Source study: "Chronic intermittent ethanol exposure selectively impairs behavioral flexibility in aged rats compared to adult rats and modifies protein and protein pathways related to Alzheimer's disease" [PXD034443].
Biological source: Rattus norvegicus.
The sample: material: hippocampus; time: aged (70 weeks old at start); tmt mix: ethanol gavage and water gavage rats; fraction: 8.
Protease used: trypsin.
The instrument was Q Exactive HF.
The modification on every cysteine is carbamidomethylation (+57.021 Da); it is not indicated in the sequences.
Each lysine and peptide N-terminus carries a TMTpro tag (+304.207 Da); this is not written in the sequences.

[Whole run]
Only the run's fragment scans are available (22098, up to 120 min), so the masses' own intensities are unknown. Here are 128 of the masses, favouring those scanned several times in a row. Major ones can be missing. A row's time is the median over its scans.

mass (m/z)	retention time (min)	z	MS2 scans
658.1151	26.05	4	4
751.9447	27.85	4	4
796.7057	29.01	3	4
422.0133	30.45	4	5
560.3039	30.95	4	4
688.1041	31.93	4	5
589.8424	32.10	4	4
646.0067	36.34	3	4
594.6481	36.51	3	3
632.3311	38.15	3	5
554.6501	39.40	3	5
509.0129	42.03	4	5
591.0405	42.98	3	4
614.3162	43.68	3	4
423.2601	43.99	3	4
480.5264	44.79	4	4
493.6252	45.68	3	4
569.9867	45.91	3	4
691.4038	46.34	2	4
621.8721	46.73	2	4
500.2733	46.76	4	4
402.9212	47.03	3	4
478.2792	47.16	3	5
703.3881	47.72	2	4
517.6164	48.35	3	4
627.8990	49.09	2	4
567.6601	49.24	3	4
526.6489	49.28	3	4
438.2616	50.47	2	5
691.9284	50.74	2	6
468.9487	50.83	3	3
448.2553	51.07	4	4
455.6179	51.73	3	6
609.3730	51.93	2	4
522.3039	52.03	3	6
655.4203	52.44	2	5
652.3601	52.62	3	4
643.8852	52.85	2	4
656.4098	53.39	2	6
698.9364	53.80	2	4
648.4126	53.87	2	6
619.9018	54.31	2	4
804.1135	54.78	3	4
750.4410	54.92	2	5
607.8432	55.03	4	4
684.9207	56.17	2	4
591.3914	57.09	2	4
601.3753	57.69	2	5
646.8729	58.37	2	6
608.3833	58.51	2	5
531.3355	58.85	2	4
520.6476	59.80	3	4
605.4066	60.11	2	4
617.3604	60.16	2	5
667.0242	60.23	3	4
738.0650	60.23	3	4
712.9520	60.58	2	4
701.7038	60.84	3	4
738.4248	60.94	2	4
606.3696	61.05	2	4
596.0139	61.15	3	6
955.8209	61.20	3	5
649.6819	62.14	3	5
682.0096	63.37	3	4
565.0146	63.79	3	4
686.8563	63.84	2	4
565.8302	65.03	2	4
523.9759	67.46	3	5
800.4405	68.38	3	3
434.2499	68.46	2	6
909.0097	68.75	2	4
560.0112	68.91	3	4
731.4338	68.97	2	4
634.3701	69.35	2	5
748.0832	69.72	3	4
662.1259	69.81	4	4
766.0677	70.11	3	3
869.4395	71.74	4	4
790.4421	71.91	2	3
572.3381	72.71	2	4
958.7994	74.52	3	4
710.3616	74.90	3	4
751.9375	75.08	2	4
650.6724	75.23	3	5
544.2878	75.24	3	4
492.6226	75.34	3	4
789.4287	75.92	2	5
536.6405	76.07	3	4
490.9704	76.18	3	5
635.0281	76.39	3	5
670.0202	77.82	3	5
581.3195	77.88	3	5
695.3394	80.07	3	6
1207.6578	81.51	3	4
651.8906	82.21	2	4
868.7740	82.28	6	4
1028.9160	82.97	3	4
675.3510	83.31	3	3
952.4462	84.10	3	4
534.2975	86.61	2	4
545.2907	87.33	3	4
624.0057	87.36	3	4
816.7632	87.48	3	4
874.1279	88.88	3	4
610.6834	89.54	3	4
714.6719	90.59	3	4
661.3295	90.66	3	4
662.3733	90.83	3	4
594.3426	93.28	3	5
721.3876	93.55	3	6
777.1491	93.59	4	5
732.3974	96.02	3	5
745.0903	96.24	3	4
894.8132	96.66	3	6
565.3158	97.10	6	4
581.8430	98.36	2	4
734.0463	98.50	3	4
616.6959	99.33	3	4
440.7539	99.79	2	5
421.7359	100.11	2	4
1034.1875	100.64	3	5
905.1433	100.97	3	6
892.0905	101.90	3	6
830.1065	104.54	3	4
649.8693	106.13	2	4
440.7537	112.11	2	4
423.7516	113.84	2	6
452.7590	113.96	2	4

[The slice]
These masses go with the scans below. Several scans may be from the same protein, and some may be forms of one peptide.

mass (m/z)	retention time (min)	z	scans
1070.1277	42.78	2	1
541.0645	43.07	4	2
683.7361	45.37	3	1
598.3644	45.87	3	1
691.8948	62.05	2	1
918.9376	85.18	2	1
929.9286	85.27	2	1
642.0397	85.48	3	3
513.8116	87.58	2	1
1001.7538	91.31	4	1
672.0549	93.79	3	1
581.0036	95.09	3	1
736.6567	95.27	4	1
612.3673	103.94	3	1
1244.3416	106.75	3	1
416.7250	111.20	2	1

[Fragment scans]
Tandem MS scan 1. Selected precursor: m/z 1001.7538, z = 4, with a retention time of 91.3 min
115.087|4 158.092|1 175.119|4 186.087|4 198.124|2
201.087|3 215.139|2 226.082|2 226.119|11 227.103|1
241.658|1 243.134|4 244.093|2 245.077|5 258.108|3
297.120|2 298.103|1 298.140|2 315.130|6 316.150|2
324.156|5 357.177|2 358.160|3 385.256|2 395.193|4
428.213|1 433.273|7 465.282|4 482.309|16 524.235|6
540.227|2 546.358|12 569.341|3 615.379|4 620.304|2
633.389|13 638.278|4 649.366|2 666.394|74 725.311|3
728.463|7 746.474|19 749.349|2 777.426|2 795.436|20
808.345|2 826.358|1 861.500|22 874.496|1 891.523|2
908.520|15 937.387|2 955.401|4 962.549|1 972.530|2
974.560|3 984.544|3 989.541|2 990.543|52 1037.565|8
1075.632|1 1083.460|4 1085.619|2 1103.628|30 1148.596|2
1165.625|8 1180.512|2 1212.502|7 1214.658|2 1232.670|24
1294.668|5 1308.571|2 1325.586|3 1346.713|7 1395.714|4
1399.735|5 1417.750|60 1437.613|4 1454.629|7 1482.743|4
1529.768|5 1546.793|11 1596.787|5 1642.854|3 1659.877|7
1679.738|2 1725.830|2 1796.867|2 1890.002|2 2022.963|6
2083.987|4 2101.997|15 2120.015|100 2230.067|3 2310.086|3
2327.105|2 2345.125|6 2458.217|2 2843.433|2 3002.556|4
Peak annotations: y1 +R (175.119) | y3 +PL (385.256) | y4 +P (482.309) | y4++ (241.658) | y5 +S (569.341) | y6 +P (666.394) | y7 +E (795.436) | y8 +L (908.520) | y9 +E (1037.565) | y10 +Q (1165.625) | y11 +E (1294.668) | y12 +T (1395.714) | y13 +S (1482.743) | y14 +N (1596.787) | y15 +E (1725.830) | y16 +A (1796.867) | y18 +PE (2022.963) | y19 +P (2120.015) | y21 +PQ (2345.125) | y22 +L (2458.217) | b1 +Q (433.273) | b2 +I (546.358) | b3 +S (633.389) | b4 +I (746.474) | b5 +D (861.500) | b6 +E (990.543) | b7 +L (1103.628) | b8 +E (1232.670) | b9 +N (1346.713) | b10 +A (1417.750) | b11 +E (1546.793) | b12 +L (1659.877) | y1-NH3 (158.092) | y4-NH3 (465.282) | y6-NH3 (649.366) | y7-H2O (777.426) | y10-NH3 (1148.596) | y19-H2O (2101.997) | y20-H2O (2230.067) | y21-H2O (2327.105) | b3-H2O (615.379) | b4-H2O (728.463) | b6-H2O (972.530) | b7-H2O (1085.619) | b8-H2O (1214.658) | b10-H2O (1399.735) | b11-NH3 (1529.768) | b12-NH3 (1642.854) | a6 (962.549) | a7 (1075.632) | internal NA (186.087) | internal PQ-CO (198.124) | internal AE (201.087) | internal EL-CO (215.139) | internal EN-H2O (226.082) | internal PQ (226.119) | internal PE (227.103) | internal EL (243.134) | internal EN (244.093) | internal DE (245.077) | internal EQ (258.108) | internal ENA-H2O (297.120) | internal PEA (298.140) | internal ENA (315.130) | internal SID (316.150) | internal PPE (324.156) | internal LEN (357.177) | internal IDE (358.160) | internal PPEA (395.193) | internal LENA (428.213) | internal PPEAE (524.235) | internal PQPPEA (620.304) | internal PPEAEN (638.278)
Likeliest peptide: QISIDELENAELPQPPEAENSTEQELEPSPPLR
ID confidence: 99%
From: Inositol 1,4,5-trisphosphate-gated calcium channel ITPR1 (Itpr1, P29994)

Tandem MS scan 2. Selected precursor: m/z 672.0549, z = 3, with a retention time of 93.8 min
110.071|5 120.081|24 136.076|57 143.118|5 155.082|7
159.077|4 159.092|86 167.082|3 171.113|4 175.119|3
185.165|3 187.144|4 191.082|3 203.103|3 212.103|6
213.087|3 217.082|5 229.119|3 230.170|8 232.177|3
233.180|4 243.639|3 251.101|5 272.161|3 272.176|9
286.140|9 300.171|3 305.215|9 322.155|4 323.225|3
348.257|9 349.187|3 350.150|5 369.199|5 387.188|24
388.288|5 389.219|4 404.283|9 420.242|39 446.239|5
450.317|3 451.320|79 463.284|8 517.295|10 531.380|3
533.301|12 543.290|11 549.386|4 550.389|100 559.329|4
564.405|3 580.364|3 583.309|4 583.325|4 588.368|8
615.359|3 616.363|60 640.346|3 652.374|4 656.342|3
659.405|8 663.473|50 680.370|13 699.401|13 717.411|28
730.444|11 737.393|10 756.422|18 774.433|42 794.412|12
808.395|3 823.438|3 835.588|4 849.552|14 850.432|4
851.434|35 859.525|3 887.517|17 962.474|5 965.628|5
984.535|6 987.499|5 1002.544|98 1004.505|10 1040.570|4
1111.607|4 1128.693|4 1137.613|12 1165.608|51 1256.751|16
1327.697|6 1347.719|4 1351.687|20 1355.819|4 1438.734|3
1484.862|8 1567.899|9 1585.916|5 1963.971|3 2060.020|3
Peak annotations: y1 +K (451.320) | y2 +V (550.389) | y3 +I (663.473) | y4 +W (849.552) | b1 +D (420.242) | b2 +P (517.295) | b3 +V (616.363) | b4 +T (717.411) | b5 +G (774.433) | b6 +L (887.517) | b7 +D (1002.544) | b8 +Y (1165.608) | b9 +W (1351.687) | b4-H2O (699.401) | b5-H2O (756.422) | b7-H2O (984.535) | a3 (588.368) | a6 (859.525) | a8 (1137.613) | internal GL-CO (143.118) | internal TG (159.077) | internal GL (171.113) | internal LD (229.119) | internal TGL (272.161) | internal WI-CO (272.176) | internal GLD (286.140) | internal WI (300.171) | internal YW-CO (322.155) | internal YW (350.150) | internal TGLD (387.188) | internal PVTGLD (583.309) | imm Y (136.076) | imm W (159.092) | cleaved tag (305.215)
Likeliest peptide: DPVTGLDYWIVK
ID confidence: 99%
From: Dipeptidyl peptidase 1 (Ctsc, P80067)

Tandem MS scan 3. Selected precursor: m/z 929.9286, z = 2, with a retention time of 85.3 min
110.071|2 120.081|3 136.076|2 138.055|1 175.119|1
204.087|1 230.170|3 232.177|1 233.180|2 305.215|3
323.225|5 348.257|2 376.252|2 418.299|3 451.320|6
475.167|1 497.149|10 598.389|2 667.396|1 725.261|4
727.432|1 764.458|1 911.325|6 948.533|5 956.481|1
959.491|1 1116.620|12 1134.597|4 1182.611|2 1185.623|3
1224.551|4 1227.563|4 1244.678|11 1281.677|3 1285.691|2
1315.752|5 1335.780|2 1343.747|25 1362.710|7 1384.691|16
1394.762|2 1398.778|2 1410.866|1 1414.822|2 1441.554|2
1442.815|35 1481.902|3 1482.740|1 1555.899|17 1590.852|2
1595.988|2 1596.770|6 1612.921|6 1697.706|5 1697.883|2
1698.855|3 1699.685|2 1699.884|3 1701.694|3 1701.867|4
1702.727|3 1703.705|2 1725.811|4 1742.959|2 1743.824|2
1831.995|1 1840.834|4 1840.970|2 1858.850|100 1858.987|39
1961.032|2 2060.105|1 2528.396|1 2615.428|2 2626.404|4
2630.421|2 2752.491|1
Peak annotations: y4 (497.149) | y6 +LD (725.261) | y8 +AD (911.325) | y13 (1441.554) | b1 +L (418.299) | b6 (948.533) | b8 +AD (1134.597) | b10 +LD (1362.710) | b12 +PD(+21.98) (1596.770) | b13 +E (1725.811) | precursor (1858.850) | cleaved tag (305.215)
Likeliest peptide: LSTNIDADLDPDED plus a sodium ion in place of a proton (+21.982 Da), site not determined
ID confidence: 40%
From: Triple QxxK/R motif-containing protein (Triqk, Q5EB66), if the peptide is right

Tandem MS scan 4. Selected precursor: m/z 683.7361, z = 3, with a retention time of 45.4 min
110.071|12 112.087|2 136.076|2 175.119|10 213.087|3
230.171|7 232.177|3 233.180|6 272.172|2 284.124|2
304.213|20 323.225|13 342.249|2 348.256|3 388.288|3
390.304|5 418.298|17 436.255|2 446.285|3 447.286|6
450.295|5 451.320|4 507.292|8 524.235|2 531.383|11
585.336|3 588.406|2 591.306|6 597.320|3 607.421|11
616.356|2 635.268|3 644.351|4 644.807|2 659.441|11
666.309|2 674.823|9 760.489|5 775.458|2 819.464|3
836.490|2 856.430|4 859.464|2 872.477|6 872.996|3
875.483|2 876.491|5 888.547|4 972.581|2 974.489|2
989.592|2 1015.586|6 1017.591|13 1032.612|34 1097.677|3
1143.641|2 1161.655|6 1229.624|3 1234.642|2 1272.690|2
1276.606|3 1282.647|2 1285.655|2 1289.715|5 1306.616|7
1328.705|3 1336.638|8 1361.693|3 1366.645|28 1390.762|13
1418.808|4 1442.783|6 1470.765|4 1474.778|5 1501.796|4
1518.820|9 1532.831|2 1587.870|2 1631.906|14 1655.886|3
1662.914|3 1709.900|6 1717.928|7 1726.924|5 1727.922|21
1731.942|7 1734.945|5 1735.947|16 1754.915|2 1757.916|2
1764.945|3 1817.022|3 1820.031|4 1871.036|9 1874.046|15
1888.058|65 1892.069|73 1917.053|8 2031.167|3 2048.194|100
Peak annotations: y1 +R (175.119) | y2 +K (607.421) | y2++ (304.213) | y4 +ND (836.490) | y6 +PV (1032.612) | y7 +E (1161.655) | y8 +Q (1289.715) | y9 +T (1390.762) | y10 +Q (1518.820) | y11 +L (1631.906) | b1 +L (418.298) | b2 +L (531.383) | b3 +Q (659.441) | b4 +T (760.489) | b5 +Q (888.547) | b6 +E (1017.591) | b10 (1442.783) | y4-NH3 (819.464) | y6-NH3 (1015.586) | y7-H2O (1143.641) | y8-NH3 (1272.690) | y10-NH3 (1501.796) | a1 (390.304) | a6 (989.592) | imm R-NH3 (112.087)
Likeliest peptide: LLQTQEPVNDKR
ID confidence: 99%
From: Coiled-coil domain-containing protein 181 (Ccdc181, Q6AYN9)

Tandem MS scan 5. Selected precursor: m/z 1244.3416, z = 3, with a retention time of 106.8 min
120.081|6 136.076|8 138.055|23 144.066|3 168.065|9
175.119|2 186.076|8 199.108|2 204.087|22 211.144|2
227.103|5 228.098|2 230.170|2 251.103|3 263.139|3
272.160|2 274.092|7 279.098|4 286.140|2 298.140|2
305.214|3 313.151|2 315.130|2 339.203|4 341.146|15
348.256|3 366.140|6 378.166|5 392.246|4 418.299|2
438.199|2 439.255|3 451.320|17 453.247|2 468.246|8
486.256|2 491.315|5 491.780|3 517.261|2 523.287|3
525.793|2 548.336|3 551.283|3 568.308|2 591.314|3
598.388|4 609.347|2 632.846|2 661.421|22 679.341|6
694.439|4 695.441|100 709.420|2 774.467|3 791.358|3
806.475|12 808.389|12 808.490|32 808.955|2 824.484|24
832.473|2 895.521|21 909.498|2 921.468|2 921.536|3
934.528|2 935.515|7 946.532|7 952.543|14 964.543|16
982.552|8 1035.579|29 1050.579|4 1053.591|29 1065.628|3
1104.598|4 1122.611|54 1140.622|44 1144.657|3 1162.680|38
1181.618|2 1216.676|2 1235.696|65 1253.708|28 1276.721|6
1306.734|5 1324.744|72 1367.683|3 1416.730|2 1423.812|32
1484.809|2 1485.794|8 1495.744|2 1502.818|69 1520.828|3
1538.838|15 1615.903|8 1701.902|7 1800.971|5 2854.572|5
Peak annotations: y1 +K (451.320) | y2 +F (598.388) | y3 +P (695.441) | y4 +E (824.484) | y5 +Q (952.543) | y6 +L (1065.628) | y7 +P (1162.680) | y8 +N (1276.721) | y10 +PE (1502.818) | y11 +L (1615.903) | b1 +S (392.246) | b2 +V (491.315) | b3 +G (548.336) | b4 +L (661.421) | b5 +F (808.490) | b6 +S (895.521) | b7 +S (982.552) | b8 +A (1053.591) | b9 +S (1140.622) | b10 +L (1253.708) | b11 +A (1324.744) | b12 +V (1423.812) | b13 +D (1538.838) | b14 +Y (1701.902) | b15 +V (1800.971) | y4-H2O (806.475) | y5-H2O (934.528) | y5-NH3 (935.515) | y10-H2O (1484.809) | y10-NH3 (1485.794) | b7-H2O (964.543) | b8-H2O (1035.579) | b9-H2O (1122.611) | b10-H2O (1235.696) | b11-H2O (1306.734) | b13-H2O (1520.828) | internal PE-CO (199.108) | internal LP (211.144) | internal PE (227.103) | internal DY-CO (251.103) | internal YV (263.139) | internal ASL (272.160) | internal DY (279.098) | internal AVD (286.140) | internal PLQ (339.203) | internal PEN (341.146) | internal VDY (378.166) | internal PENP (438.199) | internal NPLQ (453.247) | internal PLQE (468.246) | internal PENPL (551.283) | internal PENPLQ (679.341) | imm F (120.081) | imm Y (136.076) | cleaved tag (305.214)
Likeliest peptide: SVGLFSSASLAVDYVDSLLPENPLQEPFK
ID confidence: 99%
From: Methylsterol monooxygenase 1 (Msmo1, O35532)

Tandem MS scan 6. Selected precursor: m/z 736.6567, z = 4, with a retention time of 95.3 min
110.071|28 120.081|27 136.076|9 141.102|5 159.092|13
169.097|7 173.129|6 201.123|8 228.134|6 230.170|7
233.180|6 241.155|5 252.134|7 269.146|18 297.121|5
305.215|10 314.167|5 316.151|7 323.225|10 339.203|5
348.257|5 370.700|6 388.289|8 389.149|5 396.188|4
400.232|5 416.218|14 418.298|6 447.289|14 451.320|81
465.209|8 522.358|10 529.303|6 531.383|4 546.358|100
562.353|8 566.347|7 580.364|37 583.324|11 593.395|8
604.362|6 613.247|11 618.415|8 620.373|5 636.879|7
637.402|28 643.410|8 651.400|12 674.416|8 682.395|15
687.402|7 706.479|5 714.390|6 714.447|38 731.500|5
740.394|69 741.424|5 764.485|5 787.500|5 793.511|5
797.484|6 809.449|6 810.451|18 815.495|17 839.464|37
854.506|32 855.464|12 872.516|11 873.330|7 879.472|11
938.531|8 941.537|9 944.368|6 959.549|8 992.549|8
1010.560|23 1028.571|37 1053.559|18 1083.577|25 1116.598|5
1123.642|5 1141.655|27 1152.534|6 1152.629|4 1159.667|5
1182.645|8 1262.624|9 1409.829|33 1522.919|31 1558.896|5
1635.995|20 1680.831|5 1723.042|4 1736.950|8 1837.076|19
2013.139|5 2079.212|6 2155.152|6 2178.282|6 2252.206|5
Peak annotations: y1 +K (451.320) | y2 +E (580.364) | y3 +C (740.394) | y3++ (370.700) | y4 +V (839.464) | y5 +V (938.531) | y6 +D (1053.559) | y7 +V (1152.629) | b2 +AA (447.289) | b3 +V (546.358) | b4 +P (643.410) | b5 +A (714.447) | b6 +T (815.495) | b7 +G (872.516) | b8 +S (959.549) | b10 +SL (1159.667) | y2-H2O (562.353) | b6-H2O (797.484) | b7-H2O (854.506) | b8-H2O (941.537) | b9-H2O (1028.571) | b10-H2O (1141.655) | a1 (348.257) | a6 (787.500) | internal PA-CO (141.102) | internal PA (169.097) | internal SL-CO (173.129) | internal SL (201.123) | internal TVD (316.151) | internal AVPA (339.203) | internal VCE (389.149) | cleaved tag (305.215)
Likeliest peptide: AAVPATGSSLLLSSMTVDVVCEK
ID confidence: 99%
From: Kinase D-interacting substrate of 220 kDa (Kidins220, Q9EQG6)

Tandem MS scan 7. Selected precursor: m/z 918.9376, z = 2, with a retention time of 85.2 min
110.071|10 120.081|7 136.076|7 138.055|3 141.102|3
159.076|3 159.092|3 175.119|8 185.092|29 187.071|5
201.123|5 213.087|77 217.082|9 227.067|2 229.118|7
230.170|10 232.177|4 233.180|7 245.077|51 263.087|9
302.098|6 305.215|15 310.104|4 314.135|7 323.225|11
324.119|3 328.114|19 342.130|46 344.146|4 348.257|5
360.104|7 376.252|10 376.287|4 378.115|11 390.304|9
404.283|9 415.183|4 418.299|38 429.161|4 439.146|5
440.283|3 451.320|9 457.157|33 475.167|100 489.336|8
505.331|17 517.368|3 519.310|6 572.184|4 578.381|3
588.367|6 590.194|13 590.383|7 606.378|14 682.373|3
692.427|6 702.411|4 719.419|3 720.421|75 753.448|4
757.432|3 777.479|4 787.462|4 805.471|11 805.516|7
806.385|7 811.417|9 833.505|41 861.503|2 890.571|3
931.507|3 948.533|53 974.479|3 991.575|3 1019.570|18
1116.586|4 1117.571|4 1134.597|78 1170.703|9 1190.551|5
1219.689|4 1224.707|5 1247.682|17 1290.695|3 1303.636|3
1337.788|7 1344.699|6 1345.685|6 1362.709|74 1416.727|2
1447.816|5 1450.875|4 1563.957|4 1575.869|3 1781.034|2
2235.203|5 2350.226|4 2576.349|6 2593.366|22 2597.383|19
Peak annotations: y2 +ED (263.087) | y3 +D (378.115) | y4 +P (475.167) | y5 +D (590.194) | b1 +L (418.299) | b2 +S (505.331) | b3 +T (606.378) | b4 +N (720.421) | b5 +I (833.505) | b6 +D (948.533) | b7 +A (1019.570) | b8 +D (1134.597) | b9 +L (1247.682) | b10 +D (1362.709) | y2-H2O (245.077) | y3-H2O (360.104) | y4-H2O (457.157) | y5-H2O (572.184) | b3-H2O (588.367) | b4-H2O (702.411) | b6-NH3 (931.507) | b8-H2O (1116.586) | b8-NH3 (1117.571) | b10-H2O (1344.699) | b10-NH3 (1345.685) | a1 (390.304) | a3 (578.381) | a4 (692.427) | a5 (805.516) | a7 (991.575) | a9 (1219.689) | internal DA-CO (159.076) | internal DP-CO (185.092) | internal DA (187.071) | internal ID-CO (201.123) | internal DP (213.087) | internal ID (229.118) | internal DAD (302.098) | internal PDE-H2O (324.119) | internal DPD (328.114) | internal PDE (342.130) | internal DLD (344.146) | internal IDAD (415.183) | cleaved tag (305.215)
Likeliest peptide: LSTNIDADLDPDED
ID confidence: 99%
From: Triple QxxK/R motif-containing protein (Triqk, Q5EB66)

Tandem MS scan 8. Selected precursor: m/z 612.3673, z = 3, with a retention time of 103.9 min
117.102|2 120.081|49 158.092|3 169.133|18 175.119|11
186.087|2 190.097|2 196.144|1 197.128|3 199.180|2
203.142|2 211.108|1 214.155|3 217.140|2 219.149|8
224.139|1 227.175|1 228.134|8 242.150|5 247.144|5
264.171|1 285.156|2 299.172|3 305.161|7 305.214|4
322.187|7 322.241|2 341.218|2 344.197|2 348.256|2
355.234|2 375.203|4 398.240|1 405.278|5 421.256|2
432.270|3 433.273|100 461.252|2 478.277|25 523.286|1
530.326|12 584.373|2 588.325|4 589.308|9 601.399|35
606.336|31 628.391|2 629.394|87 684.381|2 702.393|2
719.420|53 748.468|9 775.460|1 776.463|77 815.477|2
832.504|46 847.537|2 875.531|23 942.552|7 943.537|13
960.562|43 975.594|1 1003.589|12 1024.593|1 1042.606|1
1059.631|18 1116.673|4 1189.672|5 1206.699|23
Peak annotations: y1 +R (175.119) | y2 +F (322.187) | y3 +V (421.256) | y4 +G (478.277) | y5 +Q (606.336) | y6 +L (719.420) | y7 +L (832.504) | y8 +Q (960.562) | y9 +V (1059.631) | y10 +F (1206.699) | b1 +Q (433.273) | b2 +P (530.326) | b3 +V (629.394) | b4 +F (776.463) | b5 +V (875.531) | b6 +Q (1003.589) | b7 +L (1116.673) | y1-NH3 (158.092) | y2-NH3 (305.161) | y4-NH3 (461.252) | y5-NH3 (589.308) | y6-NH3 (702.393) | y7-NH3 (815.477) | y8-NH3 (943.537) | y9-NH3 (1042.606) | y10-NH3 (1189.672) | a1 (405.278) | a3 (601.399) | a4 (748.468) | a5 (847.537) | a6 (975.594) | internal PV-CO (169.133) | internal QG (186.087) | internal PV (197.128) | internal LL-CO (199.180) | internal QL-CO (214.155) | internal VF-CO (219.149) | internal LL (227.175) | internal VQ (228.134) | internal QL (242.150) | internal VF (247.144) | internal QGV (285.156) | internal LQG (299.172) | internal VQL (341.218) | internal PVF (344.197) | internal QLL (355.234) | internal FVQ (375.203) | internal LQGV (398.240) | imm F (120.081) | cleaved tag (305.214)
Likeliest peptide: QPVFVQLLQGVFR
ID confidence: 99%
From: Inositol 1,4,5-trisphosphate-gated calcium channel ITPR1 (Itpr1, P29994)

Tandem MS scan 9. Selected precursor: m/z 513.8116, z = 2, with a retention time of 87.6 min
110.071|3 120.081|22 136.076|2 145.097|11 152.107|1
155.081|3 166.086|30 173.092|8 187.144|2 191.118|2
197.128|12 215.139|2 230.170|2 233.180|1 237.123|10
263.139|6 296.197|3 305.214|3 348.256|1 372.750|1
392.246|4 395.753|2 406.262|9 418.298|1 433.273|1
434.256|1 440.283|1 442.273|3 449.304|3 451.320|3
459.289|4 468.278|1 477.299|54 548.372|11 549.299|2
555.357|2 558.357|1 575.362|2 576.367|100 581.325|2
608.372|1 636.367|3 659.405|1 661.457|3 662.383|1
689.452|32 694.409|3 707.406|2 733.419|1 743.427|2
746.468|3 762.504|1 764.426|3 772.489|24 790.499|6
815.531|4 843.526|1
Peak annotations: y1 +F (166.086) | y2 +A (237.123) | b1 +T (406.262) | b2 +A (477.299) | b3 +V (576.367) | b4 +L (689.452) | b5 +T (790.499) | b2-H2O (459.289) | b3-H2O (558.357) | b5-H2O (772.489) | b6-H2O (843.526) | a2 (449.304) | a3 (548.372) | a4 (661.457) | a5 (762.504) | internal TA-CO (145.097) | internal TA-H2O (155.081) | internal TA (173.092) | internal LT-CO (187.144) | internal LT-H2O (197.128) | internal LT (215.139) | imm F (120.081) | cleaved tag (305.214)
Likeliest peptide: TAVLTAF
ID confidence: 50%
Also possible: TAVITAF (50%)
From: Actin-like protein 6B (Actl6b, P86173)

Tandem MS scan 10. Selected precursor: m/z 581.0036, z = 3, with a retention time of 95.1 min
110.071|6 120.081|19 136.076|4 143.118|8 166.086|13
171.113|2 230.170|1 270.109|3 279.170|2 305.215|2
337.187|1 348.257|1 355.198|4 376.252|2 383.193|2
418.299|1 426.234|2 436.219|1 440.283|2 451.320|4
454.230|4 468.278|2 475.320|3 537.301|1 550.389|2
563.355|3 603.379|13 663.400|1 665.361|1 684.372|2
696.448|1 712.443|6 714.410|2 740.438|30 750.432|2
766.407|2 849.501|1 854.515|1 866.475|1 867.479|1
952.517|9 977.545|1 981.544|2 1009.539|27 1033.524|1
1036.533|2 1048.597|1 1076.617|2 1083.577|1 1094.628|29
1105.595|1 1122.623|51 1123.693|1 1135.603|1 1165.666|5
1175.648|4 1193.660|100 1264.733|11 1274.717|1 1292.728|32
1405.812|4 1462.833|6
Peak annotations: y1 +F (166.086) | y2 +I (279.170) | b1 +A (376.252) | b2 +V (475.320) | b3 +Q (603.379) | b4 +H (740.438) | b6 +PD (952.517) | b7 +G (1009.539) | b8 +L (1122.623) | b9 +A (1193.660) | b10 +V (1292.728) | b11 +L (1405.812) | b12 +G (1462.833) | b8-NH3 (1105.595) | b9-H2O (1175.648) | b10-H2O (1274.717) | a1 (348.257) | a4 (712.443) | a7 (981.544) | a8 (1094.628) | a9 (1165.666) | a10 (1264.733) | internal GL-CO (143.118) | internal GL (171.113) | internal PDG (270.109) | internal PDGL (383.193) | internal PDGLA (454.230) | imm H (110.071) | imm F (120.081) | cleaved tag (305.215)
Likeliest peptide: AVQHPDGLAVLGIF
ID confidence: 99%
From: Carbonic anhydrase 2 (Ca2, P27139)

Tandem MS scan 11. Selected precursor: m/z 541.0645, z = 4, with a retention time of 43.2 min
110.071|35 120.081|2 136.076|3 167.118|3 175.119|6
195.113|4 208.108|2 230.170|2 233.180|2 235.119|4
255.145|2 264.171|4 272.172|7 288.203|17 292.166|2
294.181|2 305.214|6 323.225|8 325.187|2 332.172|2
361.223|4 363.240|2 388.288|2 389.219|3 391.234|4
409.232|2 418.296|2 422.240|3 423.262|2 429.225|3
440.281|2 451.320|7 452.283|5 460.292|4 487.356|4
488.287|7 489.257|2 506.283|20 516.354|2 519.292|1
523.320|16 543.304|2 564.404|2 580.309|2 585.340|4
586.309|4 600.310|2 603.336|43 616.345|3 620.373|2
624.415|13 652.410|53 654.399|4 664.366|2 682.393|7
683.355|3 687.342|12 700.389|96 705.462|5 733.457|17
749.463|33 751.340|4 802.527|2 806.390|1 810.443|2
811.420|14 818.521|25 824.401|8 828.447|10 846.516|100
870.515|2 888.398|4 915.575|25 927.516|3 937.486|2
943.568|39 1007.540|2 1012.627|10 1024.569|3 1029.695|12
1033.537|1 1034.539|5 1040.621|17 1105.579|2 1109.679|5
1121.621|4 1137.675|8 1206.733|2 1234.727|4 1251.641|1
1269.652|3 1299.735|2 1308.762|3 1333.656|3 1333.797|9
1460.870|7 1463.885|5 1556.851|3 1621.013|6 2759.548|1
Peak annotations: y1 +R (175.119) | y2 +P (272.172) | y3 +H (409.232) | y4 +P (506.283) | y5 +P (603.336) | y6 +P (700.389) | y7 +Q (828.447) | y8 +V (927.516) | y9 +P (1024.569) | y10 +P (1121.621) | b3 +PLH (652.410) | b4 +P (749.463) | b5 +P (846.516) | b6 +P (943.568) | b7 +P (1040.621) | b8 +P (1137.675) | b9 +P (1234.727) | b10 +V (1333.797) | y2-NH3 (255.145) | y4-NH3 (489.257) | y5-NH3 (586.309) | y7-NH3 (811.420) | y9-NH3 (1007.540) | a2 (487.356) | a3 (624.415) | a5 (818.521) | a6 (915.575) | a7 (1012.627) | a8 (1109.679) | a9 (1206.733) | internal PP-CO (167.118) | internal PP (195.113) | internal HP (235.119) | internal PPP (292.166) | internal PPV (294.181) | internal PVQ (325.187) | internal HPP (332.172) | internal PPPP (389.219) | internal PPPV (391.234) | internal PPVQ (422.240) | internal HPPP (429.225) | internal PPPPV (488.287) | internal PPPVQ (519.292) | internal PPPPPV (585.340) | internal PPPPVQ (616.345) | imm H (110.071) | cleaved tag (305.214)
Likeliest peptide: PLHPPPPPPVQPPPHPR
ID confidence: 98%
From: Apoptotic chromatin condensation inducer in the nucleus (Acin1, E9PST5)

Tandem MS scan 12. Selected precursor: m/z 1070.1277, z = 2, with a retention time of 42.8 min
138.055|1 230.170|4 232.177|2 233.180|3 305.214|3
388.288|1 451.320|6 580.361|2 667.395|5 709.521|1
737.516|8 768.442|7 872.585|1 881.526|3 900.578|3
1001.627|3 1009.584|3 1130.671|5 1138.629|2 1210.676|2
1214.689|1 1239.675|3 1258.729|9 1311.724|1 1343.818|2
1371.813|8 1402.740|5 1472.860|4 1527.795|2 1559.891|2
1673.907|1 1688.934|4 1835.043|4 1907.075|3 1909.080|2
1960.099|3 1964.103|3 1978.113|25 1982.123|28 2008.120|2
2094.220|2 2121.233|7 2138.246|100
Peak annotations: y1 +K (451.320) | y2 +E (580.361) | y3 +S (667.395) | y4 +T (768.442) | y5 +I (881.526) | y6 +Q (1009.584) | y7 +E (1138.629) | y8 +T (1239.675) | y9 +Y (1402.740) | b1 +K (737.516) | b2 +Y (900.578) | b3 +T (1001.627) | b4 +E (1130.671) | b5 +Q (1258.729) | b6 +I (1371.813) | b7 +T (1472.860) | b8 +S (1559.891) | b9 +E (1688.934) | a1 (709.521) | a2 (872.585) | a6 (1343.818) | cleaved tag (305.214)
Likeliest peptide: KYTEQITSEK
ID confidence: 99%
From: NADH dehydrogenase [ubiquinone] 1 alpha subcomplex subunit 5 (Ndufa5, Q63362)

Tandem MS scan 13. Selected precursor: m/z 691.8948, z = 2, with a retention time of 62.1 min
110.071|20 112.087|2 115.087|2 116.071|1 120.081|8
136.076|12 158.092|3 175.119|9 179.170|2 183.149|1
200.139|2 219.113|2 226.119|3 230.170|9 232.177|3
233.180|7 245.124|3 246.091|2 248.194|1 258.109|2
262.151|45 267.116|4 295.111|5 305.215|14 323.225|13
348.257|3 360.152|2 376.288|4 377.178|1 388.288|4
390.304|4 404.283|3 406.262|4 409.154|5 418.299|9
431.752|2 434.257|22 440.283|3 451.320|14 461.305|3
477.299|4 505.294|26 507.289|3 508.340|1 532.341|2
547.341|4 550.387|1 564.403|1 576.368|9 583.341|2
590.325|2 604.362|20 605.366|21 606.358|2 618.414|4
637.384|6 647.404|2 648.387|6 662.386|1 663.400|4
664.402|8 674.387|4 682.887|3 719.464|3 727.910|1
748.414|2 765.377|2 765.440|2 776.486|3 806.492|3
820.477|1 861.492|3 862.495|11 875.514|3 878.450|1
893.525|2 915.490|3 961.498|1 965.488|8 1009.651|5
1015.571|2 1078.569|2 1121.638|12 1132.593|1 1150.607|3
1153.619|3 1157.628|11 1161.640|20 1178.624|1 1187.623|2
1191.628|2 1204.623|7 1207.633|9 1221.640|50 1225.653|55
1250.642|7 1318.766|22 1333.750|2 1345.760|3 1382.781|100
Peak annotations: y1 +R (175.119) | y2 +S (262.151) | y3 +N(+0.98) (377.178) | y7 (765.377) | y8 +L (878.450) | y9 +S (965.488) | b1 +L (418.299) | b3 +SL (618.414) | b4 +T (719.464) | b5 +S (806.492) | b6 +S (893.525) | b8 +LN(+0.98) (1121.638) | y1-NH3 (158.092) | y2-NH3 (245.124) | y3-NH3 (360.152) | b6-H2O (875.514) | a1 (390.304) | precursor-H2O++ (682.887) | precursor (1382.781) | imm R-NH3 (112.087) | cleaved tag (305.215)
Likeliest peptide: LSLTSSLN(+0.98)SR
ID confidence: 99%
From: Ras-specific guanine nucleotide-releasing factor 2 (Rasgrf2, Q99JE4)

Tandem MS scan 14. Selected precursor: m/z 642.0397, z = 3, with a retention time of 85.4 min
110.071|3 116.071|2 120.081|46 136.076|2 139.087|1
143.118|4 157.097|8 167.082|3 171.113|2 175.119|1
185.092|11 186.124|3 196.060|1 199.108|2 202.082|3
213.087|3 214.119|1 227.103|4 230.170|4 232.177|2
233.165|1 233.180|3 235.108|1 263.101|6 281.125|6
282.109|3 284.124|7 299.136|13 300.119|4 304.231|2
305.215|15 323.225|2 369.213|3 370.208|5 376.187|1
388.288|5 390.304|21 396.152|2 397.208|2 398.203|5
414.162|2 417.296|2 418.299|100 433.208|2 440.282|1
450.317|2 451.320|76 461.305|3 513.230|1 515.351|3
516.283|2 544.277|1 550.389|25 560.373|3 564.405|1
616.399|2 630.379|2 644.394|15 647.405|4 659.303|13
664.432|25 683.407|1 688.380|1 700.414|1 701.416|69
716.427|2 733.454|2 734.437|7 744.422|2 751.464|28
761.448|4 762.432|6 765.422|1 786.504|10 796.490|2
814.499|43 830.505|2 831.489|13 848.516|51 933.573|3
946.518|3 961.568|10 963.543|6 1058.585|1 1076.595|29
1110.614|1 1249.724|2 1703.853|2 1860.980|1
Peak annotations: y1 +K (451.320) | y2 +V (550.389) | y3 +N (664.432) | y4 +S (751.464) | y5 +P (848.516) | y6 +D (963.543) | y7 +F (1110.614) | b1 +I (418.299) | b2 +P (515.351) | b3 +E (644.394) | b4 +G (701.416) | b5 +L (814.499) | b6 +F (961.568) | b7 +D (1076.595) | y3-NH3 (647.405) | y4-H2O (733.454) | y4-NH3 (734.437) | y5-H2O (830.505) | y5-NH3 (831.489) | y6-NH3 (946.518) | b4-H2O (683.407) | b5-H2O (796.490) | b7-H2O (1058.585) | a1 (390.304) | a3 (616.399) | a5 (786.504) | a6 (933.573) | internal GL-CO (143.118) | internal PS-CO (157.097) | internal PS-H2O (167.082) | internal GL (171.113) | internal PS (185.092) | internal NV-CO (186.124) | internal PE-CO (199.108) | internal SN (202.082) | internal DP (213.087) | internal NV (214.119) | internal PE (227.103) | internal FD-CO (235.108) | internal FD (263.101) | internal PSN-H2O (281.125) | internal DPS-H2O (282.109) | internal PEG (284.124) | internal PSN (299.136) | internal DPS (300.119) | internal LFD (376.187) | internal PEGL (397.208) | internal PSNV (398.203) | internal DPSN (414.162) | internal GLFD (433.208) | internal PEGLF (544.277) | internal PEGLFD (659.303) | imm F (120.081) | cleaved tag (305.215)
Likeliest peptide: IPEGLFDPSNVK
ID confidence: 99%
From: Actin-like protein 6B (Actl6b, P86173)

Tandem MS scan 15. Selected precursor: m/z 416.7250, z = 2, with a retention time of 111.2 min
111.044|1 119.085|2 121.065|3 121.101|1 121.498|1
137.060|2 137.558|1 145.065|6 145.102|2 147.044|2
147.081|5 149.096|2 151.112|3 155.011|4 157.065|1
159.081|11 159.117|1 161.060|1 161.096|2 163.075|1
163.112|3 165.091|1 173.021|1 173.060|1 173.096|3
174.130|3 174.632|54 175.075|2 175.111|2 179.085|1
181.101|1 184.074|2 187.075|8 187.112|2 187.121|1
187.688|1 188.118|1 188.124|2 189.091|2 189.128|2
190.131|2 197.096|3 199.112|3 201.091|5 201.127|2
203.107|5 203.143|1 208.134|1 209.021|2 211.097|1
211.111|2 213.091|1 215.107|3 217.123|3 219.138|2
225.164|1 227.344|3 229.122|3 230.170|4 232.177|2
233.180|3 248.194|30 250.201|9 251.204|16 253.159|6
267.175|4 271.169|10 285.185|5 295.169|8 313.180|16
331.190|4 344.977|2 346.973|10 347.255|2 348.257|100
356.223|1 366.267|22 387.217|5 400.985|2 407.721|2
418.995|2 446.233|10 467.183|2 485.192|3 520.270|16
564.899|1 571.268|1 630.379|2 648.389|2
Peak annotations: none made
Likeliest peptide: unidentified

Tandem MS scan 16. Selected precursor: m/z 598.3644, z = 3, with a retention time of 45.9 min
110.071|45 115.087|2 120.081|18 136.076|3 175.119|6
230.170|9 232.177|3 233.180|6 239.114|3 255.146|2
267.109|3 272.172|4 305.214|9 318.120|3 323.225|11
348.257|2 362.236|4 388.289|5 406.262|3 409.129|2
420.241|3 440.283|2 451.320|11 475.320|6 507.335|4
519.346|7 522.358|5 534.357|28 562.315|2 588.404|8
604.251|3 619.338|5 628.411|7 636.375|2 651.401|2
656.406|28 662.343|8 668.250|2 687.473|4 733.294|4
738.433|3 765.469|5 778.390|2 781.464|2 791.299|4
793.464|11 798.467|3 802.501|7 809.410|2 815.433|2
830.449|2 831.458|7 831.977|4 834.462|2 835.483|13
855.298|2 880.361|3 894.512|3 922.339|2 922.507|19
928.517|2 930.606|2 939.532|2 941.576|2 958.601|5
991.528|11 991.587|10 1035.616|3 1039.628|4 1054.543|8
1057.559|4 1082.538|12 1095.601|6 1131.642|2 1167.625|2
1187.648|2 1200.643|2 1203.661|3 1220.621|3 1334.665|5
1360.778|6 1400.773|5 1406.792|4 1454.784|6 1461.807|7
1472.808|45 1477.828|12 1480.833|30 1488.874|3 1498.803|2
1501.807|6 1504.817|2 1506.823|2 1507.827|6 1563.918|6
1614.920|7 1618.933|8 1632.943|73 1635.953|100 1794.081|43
Peak annotations: y1 +K (451.320) | y2 +A (522.358) | y3 +E (651.401) | y4 +S (738.433) | y5 +P (835.483) | y6 +R (991.587) | b1 +G (362.236) | b2 +L (475.320) | b3 +L (588.404) | b4 +V (687.473) | b5 +D (802.501) | b6 +R (958.601) | b6-NH3 (941.576) | a6 (930.606) | cleaved tag (305.214)
Likeliest peptide: GLLVDRPSEAK
ID confidence: 90%
From: Apoptotic chromatin condensation inducer in the nucleus (Acin1, E9PST5)

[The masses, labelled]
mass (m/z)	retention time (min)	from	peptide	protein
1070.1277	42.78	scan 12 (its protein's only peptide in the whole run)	KYTEQITSEK	Ndufa5 (rests on one peptide)
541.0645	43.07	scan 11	PLHPPPPPPVQPPPHPR	Acin1
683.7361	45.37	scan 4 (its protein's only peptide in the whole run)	LLQTQEPVNDKR	Ccdc181 (rests on one peptide)
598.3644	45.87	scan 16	GLLVDRPSEAK	Acin1
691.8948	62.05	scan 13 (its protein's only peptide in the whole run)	LSLTSSLN(+0.98)SR	Rasgrf2 (rests on one peptide)
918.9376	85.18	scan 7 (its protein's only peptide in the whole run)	LSTNIDADLDPDED	Triqk (rests on one peptide)
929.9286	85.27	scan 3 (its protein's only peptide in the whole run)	LSTNIDADLDPDED with a sodium ion in place of a proton (+21.982 Da); the site is not settled (only a guess)	Triqk, if the peptide is right (rests on one peptide)
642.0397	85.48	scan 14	IPEGLFDPSNVK	Actl6b
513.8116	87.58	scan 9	TAVLTAF (I or L uncertain)	Actl6b
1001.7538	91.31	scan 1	QISIDELENAELPQPPEAENSTEQELEPSPPLR	Itpr1
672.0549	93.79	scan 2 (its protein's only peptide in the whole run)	DPVTGLDYWIVK	Ctsc (rests on one peptide)
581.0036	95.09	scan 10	AVQHPDGLAVLGIF	Ca2
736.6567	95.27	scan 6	AAVPATGSSLLLSSMTVDVVCEK	Kidins220
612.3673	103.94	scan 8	QPVFVQLLQGVFR	Itpr1
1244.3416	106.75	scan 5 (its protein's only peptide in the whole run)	SVGLFSSASLAVDYVDSLLPENPLQEPFK	Msmo1 (rests on one peptide)
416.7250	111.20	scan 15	no label	-

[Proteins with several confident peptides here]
- Scans 1 and 8: 2 peptides of Inositol 1,4,5-trisphosphate-gated calcium channel ITPR1 (Itpr1, P29994). These scans cover residues 1506-1518 and 1693-1725 of its 2750 residues.
- Scans 9 and 14: 2 peptides of Actin-like protein 6B (Actl6b, P86173). These scans cover residues 151-157 and 301-312 of its 426 residues.
- Scans 11 and 16: 2 peptides of Apoptotic chromatin condensation inducer in the nucleus (Acin1, E9PST5). These scans cover residues 1097-1107 and 1116-1132 of its 1339 residues.